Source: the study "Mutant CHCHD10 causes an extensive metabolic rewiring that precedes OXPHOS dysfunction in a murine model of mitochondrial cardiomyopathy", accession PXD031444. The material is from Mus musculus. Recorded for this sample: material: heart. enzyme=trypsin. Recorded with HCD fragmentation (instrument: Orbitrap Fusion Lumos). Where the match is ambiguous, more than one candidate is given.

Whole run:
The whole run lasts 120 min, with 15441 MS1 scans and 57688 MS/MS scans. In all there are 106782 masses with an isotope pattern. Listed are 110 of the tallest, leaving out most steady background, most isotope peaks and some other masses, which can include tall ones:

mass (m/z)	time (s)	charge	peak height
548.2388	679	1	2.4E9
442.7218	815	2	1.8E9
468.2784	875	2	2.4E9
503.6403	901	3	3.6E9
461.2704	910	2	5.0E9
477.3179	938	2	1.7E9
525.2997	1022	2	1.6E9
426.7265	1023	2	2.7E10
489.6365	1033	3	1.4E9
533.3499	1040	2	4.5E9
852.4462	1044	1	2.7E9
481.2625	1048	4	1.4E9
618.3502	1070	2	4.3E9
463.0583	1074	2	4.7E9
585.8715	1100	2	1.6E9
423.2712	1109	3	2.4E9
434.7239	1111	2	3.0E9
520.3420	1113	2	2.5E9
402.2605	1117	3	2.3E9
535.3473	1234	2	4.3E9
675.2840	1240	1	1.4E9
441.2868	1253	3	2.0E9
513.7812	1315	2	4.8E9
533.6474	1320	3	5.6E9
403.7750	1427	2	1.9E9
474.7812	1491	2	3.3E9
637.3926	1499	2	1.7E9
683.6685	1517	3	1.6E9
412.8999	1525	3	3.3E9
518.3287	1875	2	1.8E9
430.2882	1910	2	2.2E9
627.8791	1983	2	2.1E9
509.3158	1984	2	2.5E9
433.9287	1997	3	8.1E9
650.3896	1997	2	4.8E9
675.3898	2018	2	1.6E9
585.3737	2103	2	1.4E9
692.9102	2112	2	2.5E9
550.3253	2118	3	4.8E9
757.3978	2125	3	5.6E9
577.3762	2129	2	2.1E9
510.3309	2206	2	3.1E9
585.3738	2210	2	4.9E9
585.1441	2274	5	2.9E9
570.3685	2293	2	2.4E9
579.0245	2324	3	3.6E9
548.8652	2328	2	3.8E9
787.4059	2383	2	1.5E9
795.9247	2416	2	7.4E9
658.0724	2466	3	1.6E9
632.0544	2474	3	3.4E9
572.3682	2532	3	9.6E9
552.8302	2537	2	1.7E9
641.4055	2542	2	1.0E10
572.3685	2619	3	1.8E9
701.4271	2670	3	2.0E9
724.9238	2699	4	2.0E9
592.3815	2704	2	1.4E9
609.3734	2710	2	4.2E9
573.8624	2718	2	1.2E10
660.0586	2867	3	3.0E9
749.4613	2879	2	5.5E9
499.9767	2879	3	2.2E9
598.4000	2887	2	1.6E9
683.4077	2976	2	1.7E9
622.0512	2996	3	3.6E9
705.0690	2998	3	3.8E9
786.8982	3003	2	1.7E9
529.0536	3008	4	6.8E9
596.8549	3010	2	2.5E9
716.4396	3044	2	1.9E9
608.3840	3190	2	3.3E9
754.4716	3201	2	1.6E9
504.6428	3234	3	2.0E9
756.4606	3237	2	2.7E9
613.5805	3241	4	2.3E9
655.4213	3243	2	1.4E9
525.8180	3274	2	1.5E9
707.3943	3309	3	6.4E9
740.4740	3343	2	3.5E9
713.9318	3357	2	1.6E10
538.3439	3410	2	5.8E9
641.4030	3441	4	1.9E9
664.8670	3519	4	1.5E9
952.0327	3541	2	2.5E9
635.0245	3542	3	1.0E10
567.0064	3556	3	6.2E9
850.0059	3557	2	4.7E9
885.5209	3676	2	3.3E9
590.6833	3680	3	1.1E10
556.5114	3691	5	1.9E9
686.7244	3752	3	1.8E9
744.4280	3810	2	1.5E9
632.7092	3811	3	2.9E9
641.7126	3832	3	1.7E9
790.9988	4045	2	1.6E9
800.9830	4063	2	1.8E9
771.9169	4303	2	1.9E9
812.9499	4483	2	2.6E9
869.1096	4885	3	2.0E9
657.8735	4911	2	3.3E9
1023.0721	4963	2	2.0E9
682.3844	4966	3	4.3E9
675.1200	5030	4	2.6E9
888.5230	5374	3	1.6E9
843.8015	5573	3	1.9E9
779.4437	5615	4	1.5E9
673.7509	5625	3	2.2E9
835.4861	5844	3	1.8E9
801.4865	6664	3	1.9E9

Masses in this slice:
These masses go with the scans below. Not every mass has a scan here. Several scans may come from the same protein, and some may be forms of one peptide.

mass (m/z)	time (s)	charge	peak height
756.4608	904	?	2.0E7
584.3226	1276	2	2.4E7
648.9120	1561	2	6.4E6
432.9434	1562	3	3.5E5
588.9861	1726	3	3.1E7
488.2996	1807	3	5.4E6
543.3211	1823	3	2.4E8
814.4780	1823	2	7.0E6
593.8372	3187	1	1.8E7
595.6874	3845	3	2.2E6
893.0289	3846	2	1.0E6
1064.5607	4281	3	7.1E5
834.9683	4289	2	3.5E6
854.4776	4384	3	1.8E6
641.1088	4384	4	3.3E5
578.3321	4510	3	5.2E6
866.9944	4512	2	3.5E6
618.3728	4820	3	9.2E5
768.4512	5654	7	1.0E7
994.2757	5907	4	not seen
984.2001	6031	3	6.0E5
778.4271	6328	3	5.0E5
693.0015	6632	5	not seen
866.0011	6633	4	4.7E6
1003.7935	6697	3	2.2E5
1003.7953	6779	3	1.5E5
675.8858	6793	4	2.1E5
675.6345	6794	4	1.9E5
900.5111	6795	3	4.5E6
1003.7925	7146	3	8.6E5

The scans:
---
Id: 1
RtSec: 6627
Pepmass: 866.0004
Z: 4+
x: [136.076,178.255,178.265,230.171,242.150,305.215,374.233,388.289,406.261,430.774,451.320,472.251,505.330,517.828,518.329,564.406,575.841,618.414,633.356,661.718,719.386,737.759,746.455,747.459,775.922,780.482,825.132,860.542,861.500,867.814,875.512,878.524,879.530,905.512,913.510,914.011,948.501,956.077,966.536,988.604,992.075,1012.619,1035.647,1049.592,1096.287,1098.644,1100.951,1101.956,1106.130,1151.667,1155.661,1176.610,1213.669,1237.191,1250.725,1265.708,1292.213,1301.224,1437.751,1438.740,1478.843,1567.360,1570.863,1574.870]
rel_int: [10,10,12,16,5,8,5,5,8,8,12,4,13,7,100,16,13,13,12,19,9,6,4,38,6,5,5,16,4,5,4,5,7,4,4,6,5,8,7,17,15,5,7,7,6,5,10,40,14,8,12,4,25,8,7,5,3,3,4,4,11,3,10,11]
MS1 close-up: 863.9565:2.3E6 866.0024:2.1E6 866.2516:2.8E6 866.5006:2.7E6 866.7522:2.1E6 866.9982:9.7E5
Peaks accounted for: 451.320 is y1 +K[TMTpro], 564.406 is y2 +L, 780.482 is y4 +TD, 1035.647 is y6 +VR, 518.329 is y6^2+, 575.841 is y7^2+ +D, 1265.708 is y8 +D, 633.356 is y8^2+, 1437.751 is y10 +GD, 719.386 is y10^2+, 775.922 is y11^2+ +L, 992.075 is y12^2+ +K[TMTpro], 661.718 is y12^3+, 1049.592 is y13^2+ +D, 1106.130 is y14^2+ +L, 737.759 is y14^3+, 1155.661 is y15^2+ +V, 1237.191 is y16^2+ +Y, 825.132 is y16^3+, 1301.224 is y17^2+ +Q, 867.814 is y17^3+, 905.512 is y18^3+ +L, 406.261 is b1 +[TMTpro]-T, 505.330 is b2 +V, 618.414 is b3 +L, 747.459 is b4 +E, 860.542 is b5 +L, 988.604 is b6 +Q, 1151.667 is b7 +Y, 1250.725 is b8 +V, 1478.843 is b10 +LD, 956.077 is b11^2+ +K[TMTpro], 1012.619 is b12^2+ +L, 1098.644 is b14^2+ +GD, 1213.669 is b16^2+ +DD, 966.536 is b20^3+, 1292.213 is y17-H2O^2+, 861.500 is p-H2O^4+, 242.150 is internal-LQ, 472.251 is internal-DVRT, 136.076 is immonium Y, 305.215 is cleaved tag
Best hit: [TMTpro]-TVLELQYVLDK[TMTpro]LGDDDVRTDLK[TMTpro] (0.99)
Protein: Caprin-1 (Caprin1, Q60865)

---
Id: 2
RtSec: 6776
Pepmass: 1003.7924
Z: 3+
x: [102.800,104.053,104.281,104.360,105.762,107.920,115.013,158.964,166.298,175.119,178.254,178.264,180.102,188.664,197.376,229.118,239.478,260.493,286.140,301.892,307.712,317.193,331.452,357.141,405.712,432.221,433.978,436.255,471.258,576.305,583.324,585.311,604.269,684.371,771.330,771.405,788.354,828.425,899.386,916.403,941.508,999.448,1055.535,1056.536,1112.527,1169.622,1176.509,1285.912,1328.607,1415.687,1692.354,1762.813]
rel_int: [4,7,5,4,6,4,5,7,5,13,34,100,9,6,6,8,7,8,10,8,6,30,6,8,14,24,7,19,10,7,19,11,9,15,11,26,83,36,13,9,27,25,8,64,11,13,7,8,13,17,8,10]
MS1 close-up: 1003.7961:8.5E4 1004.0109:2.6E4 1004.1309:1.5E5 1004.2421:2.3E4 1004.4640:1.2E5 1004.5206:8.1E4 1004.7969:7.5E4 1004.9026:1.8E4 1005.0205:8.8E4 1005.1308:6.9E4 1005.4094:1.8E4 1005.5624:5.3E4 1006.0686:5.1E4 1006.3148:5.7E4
Peaks accounted for: 175.119 is y1 +R, 317.193 is y3 +AA, 432.221 is y4 +D, 604.269 is y6 +GD, 788.354 is y8 +PS, 436.255 is b1 +[TMTpro]-M, 583.324 is b2 +F, 684.371 is b3 +T, 771.405 is b4 +S, 828.425 is b5 +G, 941.508 is b6 +I, 1056.536 is b7 +D, 1169.622 is b8 +L, 1415.687 is b10 +MD, 771.330 is y8-NH3, 899.386 is y9-NH3, 999.448 is y10-CH4SO, 1112.527 is y11-CH4SO, 1328.607 is y13-CH4SO, 229.118 is internal-ID, 286.140 is internal-GID, 357.141 is internal-PSGD, 104.053 is immonium M
Best hit: [TMTpro]-MFTSGIDLMDMASELM[Oxidation]QPSGDDAAR (0.50); else [TMTpro]-MFTSGIDLMDM[Oxidation]ASELMQPSGDDAAR (0.45)
Same sequence; the site is what is uncertain.
Protein: Delta(3,5)-Delta(2,4)-dienoyl-CoA isomerase, mitochondrial (Ech1, O35459)

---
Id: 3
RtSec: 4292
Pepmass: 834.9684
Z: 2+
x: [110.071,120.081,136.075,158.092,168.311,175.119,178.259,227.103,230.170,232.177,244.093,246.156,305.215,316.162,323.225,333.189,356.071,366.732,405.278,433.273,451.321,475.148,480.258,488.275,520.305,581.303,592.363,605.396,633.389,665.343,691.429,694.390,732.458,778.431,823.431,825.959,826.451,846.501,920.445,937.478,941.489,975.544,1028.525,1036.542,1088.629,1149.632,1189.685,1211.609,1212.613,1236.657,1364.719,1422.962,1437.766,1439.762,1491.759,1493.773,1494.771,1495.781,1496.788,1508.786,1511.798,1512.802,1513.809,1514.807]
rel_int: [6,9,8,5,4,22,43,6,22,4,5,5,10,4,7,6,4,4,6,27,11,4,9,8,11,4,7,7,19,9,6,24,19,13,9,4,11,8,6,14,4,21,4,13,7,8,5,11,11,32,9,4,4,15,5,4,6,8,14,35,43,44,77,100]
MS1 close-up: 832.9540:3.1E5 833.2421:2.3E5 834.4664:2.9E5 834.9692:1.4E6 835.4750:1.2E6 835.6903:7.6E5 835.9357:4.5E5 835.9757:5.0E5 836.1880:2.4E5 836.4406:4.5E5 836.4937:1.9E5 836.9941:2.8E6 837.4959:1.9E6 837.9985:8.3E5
Peaks accounted for: 175.119 is y1 +R, 246.156 is y2 +A, 333.189 is y3 +S, 480.258 is y4 +F, 581.303 is y5 +T, 694.390 is y6 +L, 823.431 is y7 +E, 937.478 is y8 +N, 1036.542 is y9 +V, 1149.632 is y10 +L, 1236.657 is y11 +S, 433.273 is b1 +[TMTpro]-Q, 520.305 is b2 +S, 633.389 is b3 +L, 732.458 is b4 +V, 846.501 is b5 +N, 975.544 is b6 +E, 1088.629 is b7 +L, 1189.685 is b8 +T, 158.092 is y1-NH3, 316.162 is y3-NH3, 920.445 is y8-NH3, 405.278 is a1, 605.396 is a3, 825.959 is p-H2O^2+, 826.451 is p-NH3^2+, 120.081 is immonium F, 305.215 is cleaved tag
Best hit: [TMTpro]-QSLVNELTFSAR (0.99)
Protein: Delta(3,5)-Delta(2,4)-dienoyl-CoA isomerase, mitochondrial (Ech1, O35459)

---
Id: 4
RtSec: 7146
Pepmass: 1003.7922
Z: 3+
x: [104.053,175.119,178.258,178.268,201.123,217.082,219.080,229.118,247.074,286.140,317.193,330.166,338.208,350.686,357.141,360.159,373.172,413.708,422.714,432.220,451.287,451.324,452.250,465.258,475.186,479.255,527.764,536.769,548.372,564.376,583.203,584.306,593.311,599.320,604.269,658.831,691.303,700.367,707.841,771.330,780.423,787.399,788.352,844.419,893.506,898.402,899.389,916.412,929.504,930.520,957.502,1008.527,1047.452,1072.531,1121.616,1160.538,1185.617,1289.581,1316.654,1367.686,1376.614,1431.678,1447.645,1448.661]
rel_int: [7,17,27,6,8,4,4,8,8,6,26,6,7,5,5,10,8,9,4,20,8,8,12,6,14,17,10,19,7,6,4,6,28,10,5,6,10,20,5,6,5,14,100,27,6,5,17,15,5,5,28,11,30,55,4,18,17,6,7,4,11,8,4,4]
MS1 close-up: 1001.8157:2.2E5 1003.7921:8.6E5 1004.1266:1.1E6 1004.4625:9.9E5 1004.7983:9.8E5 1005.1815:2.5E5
Peaks accounted for: 175.119 is y1 +R, 317.193 is y3 +AA, 432.220 is y4 +D, 604.269 is y6 +GD, 691.303 is y7 +S, 788.352 is y8 +P, 916.412 is y9 +Q, 1047.452 is y10 +M, 1160.538 is y11 +L, 1289.581 is y12 +E, 1376.614 is y13 +S, 1447.645 is y14 +A, 452.250 is b1 +[TMTpro]-M[Oxidation], 599.320 is b2 +F, 700.367 is b3 +T, 787.399 is b4 +S, 844.419 is b5 +G, 957.502 is b6 +I, 1072.531 is b7 +D, 1185.617 is b8 +L, 1316.654 is b9 +M, 1431.678 is b10 +D, 771.330 is y8-NH3, 898.402 is y9-H2O, 899.389 is y9-NH3, 780.423 is b5-CH4SO, 893.506 is b6-CH4SO, 1008.527 is b7-CH4SO, 1121.616 is b8-CH4SO, 1367.686 is b10-CH4SO, 929.504 is a6, 201.123 is internal-ID-CO, 217.082 is internal-SE, 219.080 is internal-MD-CO, 229.118 is internal-ID, 247.074 is internal-MD, 286.140 is internal-GID, 330.166 is internal-SEL, 357.141 is internal-PSGD, 360.159 is internal-DLM, 373.172 is internal-SGID, 475.186 is internal-DLMD, 104.053 is immonium M
Best hit: [TMTpro]-M[Oxidation]FTSGIDLMDMASELMQPSGDDAAR (0.99)
Protein: Delta(3,5)-Delta(2,4)-dienoyl-CoA isomerase, mitochondrial (Ech1, O35459)

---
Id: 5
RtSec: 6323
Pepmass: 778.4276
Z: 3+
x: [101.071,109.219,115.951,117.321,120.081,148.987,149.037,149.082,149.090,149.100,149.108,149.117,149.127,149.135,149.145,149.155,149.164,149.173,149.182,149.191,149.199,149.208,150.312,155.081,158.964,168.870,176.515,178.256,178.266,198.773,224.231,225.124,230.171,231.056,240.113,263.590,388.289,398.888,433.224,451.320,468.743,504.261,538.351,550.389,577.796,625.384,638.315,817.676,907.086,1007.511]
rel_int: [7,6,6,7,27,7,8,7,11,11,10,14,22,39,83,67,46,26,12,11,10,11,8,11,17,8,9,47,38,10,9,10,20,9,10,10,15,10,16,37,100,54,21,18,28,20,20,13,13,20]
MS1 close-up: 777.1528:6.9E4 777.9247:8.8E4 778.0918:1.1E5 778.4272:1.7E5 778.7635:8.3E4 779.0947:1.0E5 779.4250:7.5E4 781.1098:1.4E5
Peaks accounted for: 451.320 is y1 +K[TMTpro], 538.351 is y2 +S, 625.384 is y3 +S, 638.315 is b3 +[TMTpro]-DAM[Oxidation], 1007.511 is b7, 120.081 is immonium F
Best hit: [TMTpro]-DAM[Oxidation]LNAAFALAADISSK[TMTpro] (0.90)
Protein: Delta(3,5)-Delta(2,4)-dienoyl-CoA isomerase, mitochondrial (Ech1, O35459)

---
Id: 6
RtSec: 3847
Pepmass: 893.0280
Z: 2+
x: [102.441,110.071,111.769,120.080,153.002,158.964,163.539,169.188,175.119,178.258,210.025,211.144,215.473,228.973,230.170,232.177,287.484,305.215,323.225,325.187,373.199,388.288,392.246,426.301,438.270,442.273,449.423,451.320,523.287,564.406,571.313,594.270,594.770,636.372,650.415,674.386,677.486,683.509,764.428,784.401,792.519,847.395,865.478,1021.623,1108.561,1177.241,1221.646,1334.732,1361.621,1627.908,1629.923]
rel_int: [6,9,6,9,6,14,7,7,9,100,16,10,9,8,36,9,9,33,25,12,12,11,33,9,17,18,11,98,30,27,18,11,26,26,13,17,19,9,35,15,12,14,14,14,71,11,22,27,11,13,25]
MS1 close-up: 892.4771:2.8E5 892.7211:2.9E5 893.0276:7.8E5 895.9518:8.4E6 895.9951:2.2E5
Peaks accounted for: 451.320 is y1 +K[TMTpro], 564.406 is y2 +I, 677.486 is y3 +I, 792.519 is y4 +D, 1021.623 is y6 +TQ, 392.246 is b1 +[TMTpro]-S, 523.287 is b2 +M, 636.372 is b3 +L, 764.428 is b4 +Q, 865.478 is b5 +T, 1108.561 is b7 +QD, 1221.646 is b8 +I, 1334.732 is b9 +I, 305.215 is cleaved tag
Best hit: [TMTpro]-SMLQTQDIIK[TMTpro] (0.99)
Protein: Delta(3,5)-Delta(2,4)-dienoyl-CoA isomerase, mitochondrial (Ech1, O35459)

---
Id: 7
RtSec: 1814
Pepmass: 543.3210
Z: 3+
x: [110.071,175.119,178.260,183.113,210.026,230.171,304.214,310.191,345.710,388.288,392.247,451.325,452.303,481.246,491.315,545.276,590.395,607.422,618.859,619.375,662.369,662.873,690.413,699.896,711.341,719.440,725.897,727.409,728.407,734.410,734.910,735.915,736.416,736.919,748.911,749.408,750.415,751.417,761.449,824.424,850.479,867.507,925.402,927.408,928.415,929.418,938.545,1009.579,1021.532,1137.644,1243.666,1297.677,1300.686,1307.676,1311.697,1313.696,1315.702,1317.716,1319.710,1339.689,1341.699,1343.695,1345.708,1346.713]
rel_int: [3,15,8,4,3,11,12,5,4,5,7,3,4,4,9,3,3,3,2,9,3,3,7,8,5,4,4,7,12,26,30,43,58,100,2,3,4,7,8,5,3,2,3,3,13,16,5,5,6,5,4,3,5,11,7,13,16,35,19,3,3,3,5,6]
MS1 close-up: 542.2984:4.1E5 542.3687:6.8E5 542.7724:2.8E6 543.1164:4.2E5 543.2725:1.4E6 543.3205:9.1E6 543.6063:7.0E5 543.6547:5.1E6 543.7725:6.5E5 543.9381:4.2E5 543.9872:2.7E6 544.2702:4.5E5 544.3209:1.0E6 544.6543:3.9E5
Peaks accounted for: 175.119 is y1 +R, 607.422 is y2 +K[TMTpro], 304.214 is y2^2+, 867.507 is y4 +ME, 938.545 is y5 +A, 1009.579 is y6 +A, 1137.644 is y7 +Q, 618.859 is y8^2+ +V, 392.247 is b1 +[TMTpro]-S, 491.315 is b2 +V, 619.375 is b3 +Q, 690.413 is b4 +A, 761.449 is b5 +A, 1021.532 is b7 +ME, 590.395 is y2-NH3, 719.440 is y3-NH3, 850.479 is y4-NH3
Best hit: [TMTpro]-SVQAAMEK[TMTpro]R (0.99)
Protein: Delta(3,5)-Delta(2,4)-dienoyl-CoA isomerase, mitochondrial (Ech1, O35459)

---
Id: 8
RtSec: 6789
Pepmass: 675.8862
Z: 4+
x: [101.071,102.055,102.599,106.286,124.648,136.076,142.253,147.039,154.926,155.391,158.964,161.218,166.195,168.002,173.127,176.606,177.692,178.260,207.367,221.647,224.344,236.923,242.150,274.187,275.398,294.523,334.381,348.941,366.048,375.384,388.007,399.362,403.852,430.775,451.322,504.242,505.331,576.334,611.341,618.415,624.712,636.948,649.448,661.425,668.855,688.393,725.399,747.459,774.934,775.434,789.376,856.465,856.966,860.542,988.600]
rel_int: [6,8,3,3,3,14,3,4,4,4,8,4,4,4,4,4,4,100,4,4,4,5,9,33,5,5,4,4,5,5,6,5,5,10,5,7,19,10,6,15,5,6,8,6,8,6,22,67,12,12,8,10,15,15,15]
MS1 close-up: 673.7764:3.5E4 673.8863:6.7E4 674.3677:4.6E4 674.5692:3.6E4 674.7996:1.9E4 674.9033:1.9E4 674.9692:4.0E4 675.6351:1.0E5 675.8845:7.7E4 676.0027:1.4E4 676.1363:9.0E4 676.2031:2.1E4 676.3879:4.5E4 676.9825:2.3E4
Peaks accounted for: 274.187 is y2 +VR, 504.242 is y4 +DD, 789.376 is y7 +LGD, 611.341 is y8^2+ +K[TMTpro], 668.855 is y9^2+ +D, 725.399 is y10^2+ +L, 774.934 is y11^2+ +V, 856.465 is y12^2+ +Y, 505.331 is b2 +[TMTpro]-TV, 618.415 is b3 +L, 747.459 is b4 +E, 860.542 is b5 +L, 988.600 is b6 +Q, 242.150 is internal-LQ, 661.425 is internal-LDK[TMTpro], 101.071 is immonium Q, 102.055 is immonium E, 136.076 is immonium Y, 775.434 is y11^2+ M+1, 856.966 is y12^2+ M+1
Best hit: [TMTpro]-TVLELQYVLDK[TMTpro]LGDDDVR as its M+1 isotope (0.99)
Protein: Caprin-1 (Caprin1, Q60865)

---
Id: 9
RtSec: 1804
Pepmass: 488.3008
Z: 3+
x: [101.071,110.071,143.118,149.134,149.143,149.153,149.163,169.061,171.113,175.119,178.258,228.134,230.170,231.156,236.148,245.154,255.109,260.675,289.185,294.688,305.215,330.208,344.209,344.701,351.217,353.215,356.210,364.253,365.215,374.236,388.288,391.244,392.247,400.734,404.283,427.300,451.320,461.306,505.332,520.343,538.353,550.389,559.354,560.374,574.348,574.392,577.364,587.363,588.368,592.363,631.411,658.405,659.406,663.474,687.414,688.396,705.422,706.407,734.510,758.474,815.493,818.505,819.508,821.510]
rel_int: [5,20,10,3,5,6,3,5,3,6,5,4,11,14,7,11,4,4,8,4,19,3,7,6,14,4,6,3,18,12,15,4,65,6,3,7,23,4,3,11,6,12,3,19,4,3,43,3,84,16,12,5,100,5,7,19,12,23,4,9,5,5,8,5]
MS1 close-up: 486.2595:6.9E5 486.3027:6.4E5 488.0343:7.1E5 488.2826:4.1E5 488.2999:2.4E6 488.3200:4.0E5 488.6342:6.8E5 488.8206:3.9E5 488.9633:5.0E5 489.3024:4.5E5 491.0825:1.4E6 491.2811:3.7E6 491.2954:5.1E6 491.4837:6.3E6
Peaks accounted for: 451.320 is y1 +K[TMTpro], 520.343 is y2 +S[Dehydrated], 260.675 is y2^2+, 577.364 is y3 +G, 289.185 is y3^2+, 705.422 is y4 +Q, 353.215 is y4^2+, 392.247 is b1 +[TMTpro]-S, 588.368 is b3 +PV, 659.406 is b4 +A, 758.474 is b5 +V, 559.354 is y3-H2O, 687.414 is y4-H2O, 688.396 is y4-NH3, 344.209 is y4-H2O^2+, 344.701 is y4-NH3^2+, 364.253 is a1, 461.306 is a2, 560.374 is a3, 631.411 is a4, 143.118 is internal-VA-CO, 171.113 is internal-VA, 228.134 is internal-VQ, 255.109 is internal-QGS[Dehydrated], 101.071 is immonium Q, 305.215 is cleaved tag
Best hit: [TMTpro]-SPVAVQGS[Dehydrated]K[TMTpro] (0.85)
Protein: Delta(3,5)-Delta(2,4)-dienoyl-CoA isomerase, mitochondrial (Ech1, O35459)

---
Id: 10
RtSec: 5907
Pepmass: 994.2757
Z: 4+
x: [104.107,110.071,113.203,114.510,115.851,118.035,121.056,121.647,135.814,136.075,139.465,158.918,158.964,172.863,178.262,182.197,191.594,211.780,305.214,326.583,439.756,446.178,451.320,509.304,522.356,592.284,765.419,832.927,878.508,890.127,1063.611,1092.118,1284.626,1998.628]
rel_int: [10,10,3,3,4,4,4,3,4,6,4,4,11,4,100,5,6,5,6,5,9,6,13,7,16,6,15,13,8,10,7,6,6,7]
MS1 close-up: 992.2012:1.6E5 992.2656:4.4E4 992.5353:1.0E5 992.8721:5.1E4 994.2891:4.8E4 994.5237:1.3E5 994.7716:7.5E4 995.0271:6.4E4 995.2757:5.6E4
Peaks accounted for: -
Best hit: not identified

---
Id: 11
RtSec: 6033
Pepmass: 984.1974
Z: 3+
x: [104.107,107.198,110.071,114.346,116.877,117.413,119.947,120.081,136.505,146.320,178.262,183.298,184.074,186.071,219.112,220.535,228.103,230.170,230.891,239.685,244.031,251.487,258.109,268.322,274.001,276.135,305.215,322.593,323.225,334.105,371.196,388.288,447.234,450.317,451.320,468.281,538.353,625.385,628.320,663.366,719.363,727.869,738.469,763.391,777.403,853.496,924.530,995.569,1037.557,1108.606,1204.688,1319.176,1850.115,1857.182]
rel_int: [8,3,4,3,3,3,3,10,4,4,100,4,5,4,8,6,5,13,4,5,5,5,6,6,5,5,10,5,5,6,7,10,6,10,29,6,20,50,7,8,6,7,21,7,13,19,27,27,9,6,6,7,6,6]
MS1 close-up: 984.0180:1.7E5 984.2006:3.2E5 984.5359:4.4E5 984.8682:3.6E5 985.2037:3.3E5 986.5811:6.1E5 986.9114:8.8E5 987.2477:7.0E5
Relative to scan 5, the neutral mass is about 617.31 Da heavier. The peaks in common include that scan's y1, y2 and y3.
Peaks accounted for: 451.320 is y1 +K[TMTpro], 538.353 is y2 +S, 625.385 is y3 +S, 738.469 is y4 +I, 853.496 is y5 +D, 924.530 is y6 +A, 995.569 is y7 +A, 1037.557 is b6, 1108.606 is b7 +A, 628.320 is b8^2+ +M[Oxidation], 777.403 is b11^2+ +LNA, 219.112 is internal-AF, 258.109 is internal-AAD, 276.135 is internal-FQ, 334.105 is internal-DAM[Oxidation], 663.366 is internal-DK[TMTpro]D, 120.081 is immonium F, 305.215 is cleaved tag
Best hit: VFQDK[TMTpro]DAM[Oxidation]LNAAFALAADISSK[TMTpro] (0.99)
Protein: Delta(3,5)-Delta(2,4)-dienoyl-CoA isomerase, mitochondrial (Ech1, O35459)

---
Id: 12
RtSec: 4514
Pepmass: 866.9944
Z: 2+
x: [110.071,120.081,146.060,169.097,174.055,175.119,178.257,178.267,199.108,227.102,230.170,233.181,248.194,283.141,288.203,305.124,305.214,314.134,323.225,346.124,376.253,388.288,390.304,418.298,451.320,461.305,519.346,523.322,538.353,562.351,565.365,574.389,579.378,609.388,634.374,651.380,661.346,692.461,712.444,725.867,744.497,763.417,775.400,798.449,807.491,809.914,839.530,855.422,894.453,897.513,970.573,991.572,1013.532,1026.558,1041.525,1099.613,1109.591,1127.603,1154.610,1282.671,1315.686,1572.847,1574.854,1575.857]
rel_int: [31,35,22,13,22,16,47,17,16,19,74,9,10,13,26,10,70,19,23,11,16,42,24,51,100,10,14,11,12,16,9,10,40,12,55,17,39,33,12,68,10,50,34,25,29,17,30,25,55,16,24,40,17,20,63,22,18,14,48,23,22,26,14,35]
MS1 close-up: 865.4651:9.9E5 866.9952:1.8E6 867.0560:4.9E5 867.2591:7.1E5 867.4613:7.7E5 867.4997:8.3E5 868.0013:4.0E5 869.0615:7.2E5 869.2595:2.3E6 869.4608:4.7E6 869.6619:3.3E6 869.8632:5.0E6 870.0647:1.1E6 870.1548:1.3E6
Peaks accounted for: 451.320 is y1 +K[TMTpro], 579.378 is y2 +Q, 692.461 is y3 +L, 839.530 is y4 +F, 970.573 is y5 +M, 1099.613 is y6 +E, 1315.686 is y8 +TD, 418.298 is b1 +[TMTpro]-L, 519.346 is b2 +T, 634.374 is b3 +D, 763.417 is b4 +E, 894.453 is b5 +M, 1041.525 is b6 +F, 1154.610 is b7 +L, 1282.671 is b8 +Q, 562.351 is y2-NH3, 390.304 is a1, 1013.532 is a6, 346.124 is internal-TDE, 120.081 is immonium F, 305.214 is cleaved tag
Best hit: [TMTpro]-LTDEMFLQK[TMTpro] (0.99)
Protein: Protein phosphatase 1F (Ppm1f, Q8CGA0)

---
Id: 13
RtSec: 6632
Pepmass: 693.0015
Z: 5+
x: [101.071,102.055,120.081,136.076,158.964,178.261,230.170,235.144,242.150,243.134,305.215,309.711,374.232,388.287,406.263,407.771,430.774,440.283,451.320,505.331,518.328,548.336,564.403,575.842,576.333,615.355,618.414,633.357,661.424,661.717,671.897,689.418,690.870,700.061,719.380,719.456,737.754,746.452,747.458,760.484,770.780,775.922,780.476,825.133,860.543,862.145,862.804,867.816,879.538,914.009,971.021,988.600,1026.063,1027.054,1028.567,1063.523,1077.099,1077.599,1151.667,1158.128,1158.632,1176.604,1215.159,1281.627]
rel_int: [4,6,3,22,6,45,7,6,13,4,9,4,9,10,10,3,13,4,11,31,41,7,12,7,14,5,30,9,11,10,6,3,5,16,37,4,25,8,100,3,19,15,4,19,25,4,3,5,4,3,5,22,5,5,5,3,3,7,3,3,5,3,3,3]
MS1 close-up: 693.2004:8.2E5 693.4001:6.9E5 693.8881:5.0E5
Same neutral mass as scan 1, at another charge and at about the same time. Recurring here: that scan's y7^2+, y8^2+, y10^2+, y11^2+, y12^3+, y14^3+, y16^3+ and y17^3+.
Peaks accounted for: 451.320 is y1 +K[TMTpro], 564.403 is y2 +L, 780.476 is y4 +TD, 518.328 is y6^2+ +VR, 575.842 is y7^2+ +D, 633.357 is y8^2+ +D, 690.870 is y9^2+ +D, 719.380 is y10^2+ +G, 775.922 is y11^2+ +L, 661.717 is y12^3+ +K[TMTpro], 700.061 is y13^3+ +D, 737.754 is y14^3+ +L, 770.780 is y15^3+ +V, 825.133 is y16^3+ +Y, 867.816 is y17^3+ +Q, 406.263 is b1 +[TMTpro]-T, 505.331 is b2 +V, 618.414 is b3 +L, 747.458 is b4 +E, 860.543 is b5 +L, 988.600 is b6 +Q, 1151.667 is b7 +Y, 661.424 is y3-H2O, 242.150 is internal-LQ, 243.134 is internal-LE, 548.336 is internal-DK[TMTpro], 760.484 is internal-VLDK[TMTpro], 101.071 is immonium Q, 102.055 is immonium E, 136.076 is immonium Y, 305.215 is cleaved tag
Best hit: [TMTpro]-TVLELQYVLDK[TMTpro]LGDDDVRTDLK[TMTpro] (0.99)
Protein: Caprin-1 (Caprin1, Q60865)

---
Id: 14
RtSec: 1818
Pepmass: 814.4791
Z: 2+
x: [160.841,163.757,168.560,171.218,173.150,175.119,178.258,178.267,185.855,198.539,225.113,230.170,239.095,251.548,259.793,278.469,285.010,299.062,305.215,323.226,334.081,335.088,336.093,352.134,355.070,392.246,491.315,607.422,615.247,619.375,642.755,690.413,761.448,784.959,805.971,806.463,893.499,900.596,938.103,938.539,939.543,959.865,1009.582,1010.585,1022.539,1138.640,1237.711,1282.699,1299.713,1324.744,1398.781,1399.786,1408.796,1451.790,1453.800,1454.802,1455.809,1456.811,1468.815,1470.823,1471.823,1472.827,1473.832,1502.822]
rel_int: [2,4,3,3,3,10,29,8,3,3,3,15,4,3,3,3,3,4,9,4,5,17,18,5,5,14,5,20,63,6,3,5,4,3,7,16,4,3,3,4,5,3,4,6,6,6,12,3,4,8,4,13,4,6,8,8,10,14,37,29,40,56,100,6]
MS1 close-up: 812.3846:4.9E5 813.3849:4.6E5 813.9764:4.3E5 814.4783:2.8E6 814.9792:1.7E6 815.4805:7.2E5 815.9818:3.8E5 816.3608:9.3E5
The same neutral mass as scan 7, in a different charge state and at about the same time. Recurring here: that scan's b2, b3, b4, b5, y1, y2, y5 and y6.
Peaks accounted for: 175.119 is y1 +R, 607.422 is y2 +K[TMTpro], 938.539 is y5 +AME, 1009.582 is y6 +A, 392.246 is b1 +[TMTpro]-S, 491.315 is b2 +V, 619.375 is b3 +Q, 690.413 is b4 +A, 761.448 is b5 +A, 805.971 is p-NH3^2+, 305.215 is cleaved tag, 939.543 is y5 M+1
Best hit: [TMTpro]-SVQAAMEK[TMTpro]R (0.90)
Protein: Delta(3,5)-Delta(2,4)-dienoyl-CoA isomerase, mitochondrial (Ech1, O35459)

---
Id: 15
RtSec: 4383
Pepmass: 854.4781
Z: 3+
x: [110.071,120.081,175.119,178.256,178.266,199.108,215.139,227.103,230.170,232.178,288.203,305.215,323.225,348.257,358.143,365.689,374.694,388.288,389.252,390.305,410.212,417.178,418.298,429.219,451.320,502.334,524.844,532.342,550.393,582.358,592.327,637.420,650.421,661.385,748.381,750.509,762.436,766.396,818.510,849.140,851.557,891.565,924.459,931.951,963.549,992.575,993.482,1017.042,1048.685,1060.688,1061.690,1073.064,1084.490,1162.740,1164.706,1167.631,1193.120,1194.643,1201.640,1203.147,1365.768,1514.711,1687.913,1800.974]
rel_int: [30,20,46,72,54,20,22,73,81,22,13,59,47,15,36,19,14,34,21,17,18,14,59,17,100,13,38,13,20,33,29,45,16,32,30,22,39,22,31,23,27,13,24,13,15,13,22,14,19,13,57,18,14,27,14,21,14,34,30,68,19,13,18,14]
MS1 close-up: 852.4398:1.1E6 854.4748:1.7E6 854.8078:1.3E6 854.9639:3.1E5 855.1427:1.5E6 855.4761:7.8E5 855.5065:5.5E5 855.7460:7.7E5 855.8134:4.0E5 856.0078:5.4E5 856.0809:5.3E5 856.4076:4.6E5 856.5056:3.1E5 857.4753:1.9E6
Peaks accounted for: 175.119 is y1 +R, 288.203 is y2 +I, 389.252 is y3 +T, 502.334 is y4 +I, 1048.685 is y6 +NK[TMTpro], 524.844 is y6^2+, 582.358 is y7^2+ +D, 1365.768 is y9 +SD, 418.298 is b1 +[TMTpro]-L, 532.342 is b2 +N, 661.385 is b3 +E, 762.436 is b4 +T, 390.305 is a1, 120.081 is immonium F, 305.215 is cleaved tag
Best hit: [TMTpro]-LNETLSSFSDDNK[TMTpro]ITIR (0.99)
Protein: Ubiquitin carboxyl-terminal hydrolase 47 (Usp47, Q8BY87)

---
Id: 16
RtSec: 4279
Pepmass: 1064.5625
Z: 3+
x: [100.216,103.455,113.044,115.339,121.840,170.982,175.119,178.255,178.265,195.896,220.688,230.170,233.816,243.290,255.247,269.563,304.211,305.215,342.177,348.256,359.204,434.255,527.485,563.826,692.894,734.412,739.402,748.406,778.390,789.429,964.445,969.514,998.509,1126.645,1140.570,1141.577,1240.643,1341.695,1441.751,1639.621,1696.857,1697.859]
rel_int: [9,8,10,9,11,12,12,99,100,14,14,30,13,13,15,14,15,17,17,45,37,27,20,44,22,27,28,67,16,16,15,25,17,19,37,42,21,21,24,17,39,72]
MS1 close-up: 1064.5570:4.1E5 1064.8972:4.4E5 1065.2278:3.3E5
Peaks accounted for: 175.119 is y1 +R, 359.204 is y3 +PS, 789.429 is y7, 1140.570 is y10 +TSY, 1441.751 is y13 +TTV, 1696.857 is y16 +PGT, 434.255 is b1 +[TMTpro]-E, 1126.645 is b4 +MK[TMTpro]E, 563.826 is b4^2+, 748.406 is b8^2+, 342.177 is y3-NH3, 739.402 is b8-H2O^2+, 305.215 is cleaved tag, 1141.577 is y10 M+1, 1697.859 is y16 M+1
Best hit: [TMTpro]-EMK[TMTpro]EPGSQPGTTTVTSYLSMVPSR (0.90)
Protein: Cd155 (Pvr, Q91WP1)

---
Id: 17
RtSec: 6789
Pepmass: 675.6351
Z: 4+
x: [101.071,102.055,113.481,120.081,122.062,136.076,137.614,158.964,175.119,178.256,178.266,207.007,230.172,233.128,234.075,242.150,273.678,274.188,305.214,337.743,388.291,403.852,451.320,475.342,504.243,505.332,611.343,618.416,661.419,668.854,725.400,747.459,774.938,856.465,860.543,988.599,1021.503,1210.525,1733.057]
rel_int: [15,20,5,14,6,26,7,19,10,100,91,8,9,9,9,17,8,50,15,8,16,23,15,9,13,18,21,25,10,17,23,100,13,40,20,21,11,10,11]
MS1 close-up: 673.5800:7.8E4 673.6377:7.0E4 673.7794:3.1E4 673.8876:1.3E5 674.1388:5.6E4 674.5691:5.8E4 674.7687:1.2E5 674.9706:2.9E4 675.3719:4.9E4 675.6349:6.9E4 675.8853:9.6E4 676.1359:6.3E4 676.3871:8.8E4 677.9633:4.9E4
Compared with scan 13, the neutral mass is about 761.46 Da lighter. Recurring here: that scan's b2, b3, b4, b5 and b6.
Peaks accounted for: 175.119 is y1 +R, 274.188 is y2 +V, 504.243 is y4 +DD, 611.343 is y8^2+, 668.854 is y9^2+ +D, 725.400 is y10^2+ +L, 774.938 is y11^2+ +V, 856.465 is y12^2+ +Y, 505.332 is b2 +[TMTpro]-TV, 618.416 is b3 +L, 747.459 is b4 +E, 860.543 is b5 +L, 988.599 is b6 +Q, 242.150 is internal-LQ, 661.419 is internal-LDK[TMTpro], 101.071 is immonium Q, 102.055 is immonium E, 136.076 is immonium Y, 305.214 is cleaved tag
Best hit: [TMTpro]-TVLELQYVLDK[TMTpro]LGDDDVR (0.99)
Protein: Caprin-1 (Caprin1, Q60865)

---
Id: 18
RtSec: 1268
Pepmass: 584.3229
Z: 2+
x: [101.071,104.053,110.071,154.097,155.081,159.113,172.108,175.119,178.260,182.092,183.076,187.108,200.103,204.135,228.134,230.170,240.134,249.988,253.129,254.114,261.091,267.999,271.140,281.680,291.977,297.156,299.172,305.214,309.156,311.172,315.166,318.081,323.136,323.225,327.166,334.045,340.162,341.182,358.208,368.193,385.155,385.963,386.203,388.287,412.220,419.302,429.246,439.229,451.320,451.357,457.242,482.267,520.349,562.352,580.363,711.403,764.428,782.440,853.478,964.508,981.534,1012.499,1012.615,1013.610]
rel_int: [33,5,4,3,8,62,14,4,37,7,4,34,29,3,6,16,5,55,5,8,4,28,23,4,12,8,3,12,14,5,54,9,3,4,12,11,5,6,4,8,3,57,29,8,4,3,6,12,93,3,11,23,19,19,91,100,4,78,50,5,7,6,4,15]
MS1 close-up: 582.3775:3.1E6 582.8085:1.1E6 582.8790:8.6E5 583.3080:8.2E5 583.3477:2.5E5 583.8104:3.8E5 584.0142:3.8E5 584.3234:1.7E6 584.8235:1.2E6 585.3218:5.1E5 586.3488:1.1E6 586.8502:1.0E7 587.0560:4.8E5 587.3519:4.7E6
Peaks accounted for: 451.320 is y1 +K[TMTpro], 580.363 is y2 +E, 711.403 is y3 +M, 782.440 is y4 +A, 853.478 is y5 +A, 981.534 is y6 +Q, 187.108 is b2 +SV, 315.166 is b3 +Q, 386.203 is b4 +A, 457.242 is b5 +A, 562.352 is y2-H2O, 764.428 is y4-H2O, 964.508 is y6-NH3, 482.267 is y6-H2O^2+, 297.156 is b3-H2O, 368.193 is b4-H2O, 439.229 is b5-H2O, 159.113 is a2, 358.208 is a4, 429.246 is a5, 172.108 is internal-QA-CO, 200.103 is internal-QA, 228.134 is internal-VQ, 261.091 is internal-ME, 271.140 is internal-QAA, 299.172 is internal-VQA, 101.071 is immonium Q, 104.053 is immonium M, 305.214 is cleaved tag
Best hit: SVQAAMEK[TMTpro] (0.99)
Protein: Delta(3,5)-Delta(2,4)-dienoyl-CoA isomerase, mitochondrial (Ech1, O35459)

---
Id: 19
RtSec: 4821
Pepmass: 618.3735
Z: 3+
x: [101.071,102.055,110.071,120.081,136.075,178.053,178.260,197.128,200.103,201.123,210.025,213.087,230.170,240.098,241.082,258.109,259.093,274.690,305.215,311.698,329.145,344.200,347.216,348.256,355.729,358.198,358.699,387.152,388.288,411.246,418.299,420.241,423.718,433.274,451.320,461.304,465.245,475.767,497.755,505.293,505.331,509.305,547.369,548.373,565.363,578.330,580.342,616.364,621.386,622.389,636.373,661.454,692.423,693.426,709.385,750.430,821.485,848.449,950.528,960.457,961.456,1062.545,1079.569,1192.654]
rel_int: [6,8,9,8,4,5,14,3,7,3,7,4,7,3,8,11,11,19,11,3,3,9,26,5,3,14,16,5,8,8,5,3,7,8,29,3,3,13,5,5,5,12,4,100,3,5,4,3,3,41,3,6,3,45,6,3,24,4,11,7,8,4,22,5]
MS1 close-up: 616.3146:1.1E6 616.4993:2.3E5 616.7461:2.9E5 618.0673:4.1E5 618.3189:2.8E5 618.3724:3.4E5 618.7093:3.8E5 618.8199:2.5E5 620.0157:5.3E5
Peaks accounted for: 451.320 is y1 +K[TMTpro], 548.373 is y2 +P, 274.690 is y2^2+, 661.454 is y3 +L, 616.364 is y8^2+, 411.246 is y8^3+, 509.305 is b2 +[TMTpro]-GF, 622.389 is b3 +L, 693.426 is b4 +A, 821.485 is b5 +Q, 950.528 is b6 +E, 1079.569 is b7 +E, 1192.654 is b8 +L, 1062.545 is b7-NH3, 200.103 is internal-AQ, 240.098 is internal-QE-H2O, 241.082 is internal-EE-H2O, 258.109 is internal-QE, 259.093 is internal-EE, 329.145 is internal-AQE, 387.152 is internal-QEE, 101.071 is immonium Q, 102.055 is immonium E, 120.081 is immonium F, 305.215 is cleaved tag
Best hit: [TMTpro]-GFLAQEELLPK[TMTpro] (0.99)
Protein: Merlin (Nf2, P46662)

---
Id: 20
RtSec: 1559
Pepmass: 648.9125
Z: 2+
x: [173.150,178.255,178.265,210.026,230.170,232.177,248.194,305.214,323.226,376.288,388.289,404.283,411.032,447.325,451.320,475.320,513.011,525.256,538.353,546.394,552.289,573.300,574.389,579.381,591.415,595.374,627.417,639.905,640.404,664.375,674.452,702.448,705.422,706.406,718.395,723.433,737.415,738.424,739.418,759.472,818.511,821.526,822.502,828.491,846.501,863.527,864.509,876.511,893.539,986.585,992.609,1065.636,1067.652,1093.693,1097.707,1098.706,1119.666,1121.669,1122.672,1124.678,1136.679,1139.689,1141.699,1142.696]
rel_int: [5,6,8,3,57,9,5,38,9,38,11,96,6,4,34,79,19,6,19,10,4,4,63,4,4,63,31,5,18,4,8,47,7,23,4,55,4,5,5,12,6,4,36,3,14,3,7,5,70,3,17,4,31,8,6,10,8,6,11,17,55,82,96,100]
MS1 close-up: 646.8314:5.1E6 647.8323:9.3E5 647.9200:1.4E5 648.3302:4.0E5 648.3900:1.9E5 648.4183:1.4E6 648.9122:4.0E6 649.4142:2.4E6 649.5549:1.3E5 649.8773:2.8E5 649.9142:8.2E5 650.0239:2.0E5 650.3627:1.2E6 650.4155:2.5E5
Peaks accounted for: 451.320 is y1 +K[TMTpro], 538.353 is y2 +S, 595.374 is y3 +G, 723.433 is y4 +Q, 822.502 is y5 +V, 893.539 is y6 +A, 404.283 is b1 +[TMTpro]-V, 475.320 is b2 +A, 574.389 is b3 +V, 702.448 is b4 +Q, 759.472 is b5 +G, 846.501 is b6 +S, 705.422 is y4-H2O, 706.406 is y4-NH3, 876.511 is y6-NH3, 828.491 is b6-H2O, 376.288 is a1, 447.325 is a2, 546.394 is a3, 674.452 is a4, 818.511 is a6, 639.905 is p-H2O^2+, 305.214 is cleaved tag
Best hit: [TMTpro]-VAVQGSK[TMTpro] (0.99)
Protein: Delta(3,5)-Delta(2,4)-dienoyl-CoA isomerase, mitochondrial (Ech1, O35459)

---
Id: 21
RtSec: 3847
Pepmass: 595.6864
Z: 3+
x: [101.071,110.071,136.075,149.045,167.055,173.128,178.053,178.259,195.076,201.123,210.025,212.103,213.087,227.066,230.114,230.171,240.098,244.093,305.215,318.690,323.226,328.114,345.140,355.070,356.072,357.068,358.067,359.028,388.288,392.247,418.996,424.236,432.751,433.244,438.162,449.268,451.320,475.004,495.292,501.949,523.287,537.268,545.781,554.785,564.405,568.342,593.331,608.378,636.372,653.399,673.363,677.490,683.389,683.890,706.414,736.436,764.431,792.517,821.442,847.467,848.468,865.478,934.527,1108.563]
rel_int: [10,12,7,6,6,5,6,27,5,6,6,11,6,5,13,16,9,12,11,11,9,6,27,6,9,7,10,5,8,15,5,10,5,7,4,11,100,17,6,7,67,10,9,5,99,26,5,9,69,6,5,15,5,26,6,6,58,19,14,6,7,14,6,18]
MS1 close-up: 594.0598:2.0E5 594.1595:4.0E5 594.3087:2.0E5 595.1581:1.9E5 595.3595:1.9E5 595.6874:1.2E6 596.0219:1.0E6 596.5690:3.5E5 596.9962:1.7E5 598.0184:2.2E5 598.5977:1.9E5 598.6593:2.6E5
The same neutral mass as scan 6, at another charge and at about the same time. Shared peaks include that scan's b3, b4, b5, b7, y1, y2, y3 and y4.
Peaks accounted for: 451.320 is y1 +K[TMTpro], 564.405 is y2 +I, 677.490 is y3 +I, 792.517 is y4 +D, 392.247 is b1 +[TMTpro]-S, 523.287 is b2 +M, 636.372 is b3 +L, 764.431 is b4 +Q, 865.478 is b5 +T, 1108.563 is b7 +QD, 847.467 is b5-H2O, 495.292 is a2, 608.378 is a3, 736.436 is a4, 212.103 is internal-QT-H2O, 230.114 is internal-QT, 244.093 is internal-QD, 345.140 is internal-TQD, 101.071 is immonium Q, 305.215 is cleaved tag, 848.468 is b5-H2O M+1
Best hit: [TMTpro]-SMLQTQDIIK[TMTpro] (0.99)
Protein: Delta(3,5)-Delta(2,4)-dienoyl-CoA isomerase, mitochondrial (Ech1, O35459)

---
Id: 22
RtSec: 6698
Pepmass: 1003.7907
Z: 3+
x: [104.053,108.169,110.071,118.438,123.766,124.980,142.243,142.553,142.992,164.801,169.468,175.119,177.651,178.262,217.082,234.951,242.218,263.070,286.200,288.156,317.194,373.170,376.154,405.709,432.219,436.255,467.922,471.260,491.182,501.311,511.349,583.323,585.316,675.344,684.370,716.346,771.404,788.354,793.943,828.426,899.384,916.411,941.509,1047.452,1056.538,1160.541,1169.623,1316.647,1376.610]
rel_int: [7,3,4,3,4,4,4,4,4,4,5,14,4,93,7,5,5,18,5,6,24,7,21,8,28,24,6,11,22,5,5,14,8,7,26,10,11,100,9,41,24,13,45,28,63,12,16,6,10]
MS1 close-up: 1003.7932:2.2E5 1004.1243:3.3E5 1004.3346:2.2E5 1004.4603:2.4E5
Same precursor as scan 4, but 7 min earlier. A modification may sit on another residue here, which would move the fragments between the two sites. The peaks in common include scan 4's y1, y3, y4, y8, y9, y10, y11 and y13.
Peaks accounted for: 175.119 is y1 +R, 317.194 is y3 +AA, 432.219 is y4 +D, 788.354 is y8, 916.411 is y9 +Q, 1047.452 is y10 +M, 1160.541 is y11 +L, 1376.610 is y13 +SE, 436.255 is b1 +[TMTpro]-M, 583.323 is b2 +F, 684.370 is b3 +T, 771.404 is b4 +S, 828.426 is b5 +G, 941.509 is b6 +I, 1056.538 is b7 +D, 1169.623 is b8 +L, 1316.647 is b9 +M[Oxidation], 899.384 is y9-NH3, 217.082 is internal-SE, 263.070 is internal-M[Oxidation]D, 373.170 is internal-SGID, 376.154 is internal-DLM[Oxidation], 491.182 is internal-DLM[Oxidation]D, 104.053 is immonium M
Best hit: [TMTpro]-MFTSGIDLM[Oxidation]DMASELMQPSGDDAAR (0.95)
Protein: Delta(3,5)-Delta(2,4)-dienoyl-CoA isomerase, mitochondrial (Ech1, O35459)

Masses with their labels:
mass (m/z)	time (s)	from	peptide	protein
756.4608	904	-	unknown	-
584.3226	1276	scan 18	SVQAAMEK[TMTpro]	Ech1
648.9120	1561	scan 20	[TMTpro]-VAVQGSK[TMTpro]	Ech1
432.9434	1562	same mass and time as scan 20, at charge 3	[TMTpro]-VAVQGSK[TMTpro]	Ech1
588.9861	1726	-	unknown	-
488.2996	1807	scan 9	[TMTpro]-SPVAVQGS[Dehydrated]K[TMTpro]	Ech1
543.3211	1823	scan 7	[TMTpro]-SVQAAMEK[TMTpro]R	Ech1
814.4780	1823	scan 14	[TMTpro]-SVQAAMEK[TMTpro]R	Ech1
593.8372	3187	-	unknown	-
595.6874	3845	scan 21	[TMTpro]-SMLQTQDIIK[TMTpro]	Ech1
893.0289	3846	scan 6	[TMTpro]-SMLQTQDIIK[TMTpro]	Ech1
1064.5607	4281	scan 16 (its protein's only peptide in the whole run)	[TMTpro]-EMK[TMTpro]EPGSQPGTTTVTSYLSMVPSR	Pvr (rests on one peptide)
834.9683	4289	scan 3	[TMTpro]-QSLVNELTFSAR	Ech1
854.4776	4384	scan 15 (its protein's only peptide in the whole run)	[TMTpro]-LNETLSSFSDDNK[TMTpro]ITIR	Usp47 (rests on one peptide)
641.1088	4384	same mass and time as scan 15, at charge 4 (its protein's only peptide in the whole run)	[TMTpro]-LNETLSSFSDDNK[TMTpro]ITIR	Usp47 (rests on one peptide)
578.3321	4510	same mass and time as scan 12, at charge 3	[TMTpro]-LTDEMFLQK[TMTpro]	Ppm1f
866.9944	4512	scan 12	[TMTpro]-LTDEMFLQK[TMTpro]	Ppm1f
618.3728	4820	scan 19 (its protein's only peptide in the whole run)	[TMTpro]-GFLAQEELLPK[TMTpro]	Nf2 (rests on one peptide)
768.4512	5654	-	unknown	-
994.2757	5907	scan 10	unknown	-
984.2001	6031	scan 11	VFQDK[TMTpro]DAM[Oxidation]LNAAFALAADISSK[TMTpro]	Ech1
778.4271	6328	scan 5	[TMTpro]-DAM[Oxidation]LNAAFALAADISSK[TMTpro]	Ech1
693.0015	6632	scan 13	[TMTpro]-TVLELQYVLDK[TMTpro]LGDDDVRTDLK[TMTpro]	Caprin1
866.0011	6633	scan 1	[TMTpro]-TVLELQYVLDK[TMTpro]LGDDDVRTDLK[TMTpro]	Caprin1
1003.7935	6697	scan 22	[TMTpro]-MFTSGIDLM[Oxidation]DMASELMQPSGDDAAR	Ech1
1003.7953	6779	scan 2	[TMTpro]-MFTSGIDLMDMASELM[Oxidation]QPSGDDAAR (site uncertain)	Ech1
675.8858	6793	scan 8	[TMTpro]-TVLELQYVLDK[TMTpro]LGDDDVR as its M+1 isotope	Caprin1
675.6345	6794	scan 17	[TMTpro]-TVLELQYVLDK[TMTpro]LGDDDVR	Caprin1
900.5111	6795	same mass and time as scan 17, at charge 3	[TMTpro]-TVLELQYVLDK[TMTpro]LGDDDVR	Caprin1
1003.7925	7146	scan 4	[TMTpro]-M[Oxidation]FTSGIDLMDMASELMQPSGDDAAR	Ech1

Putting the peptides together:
- Scans 1, 8, 13 and 17: 2 peptides of Caprin-1 (Caprin1, Q60865). These scans cover residues 146-167 of its 707 residues.
- Scans 2, 3, 4, 5, 6, 7, 9, 11, 14, 18, 20, 21 and 22: 9 peptides of Delta(3,5)-Delta(2,4)-dienoyl-CoA isomerase, mitochondrial (Ech1, O35459). These scans cover residues 112-136, 218-229, 245-275 and 299-317 of its 327 residues.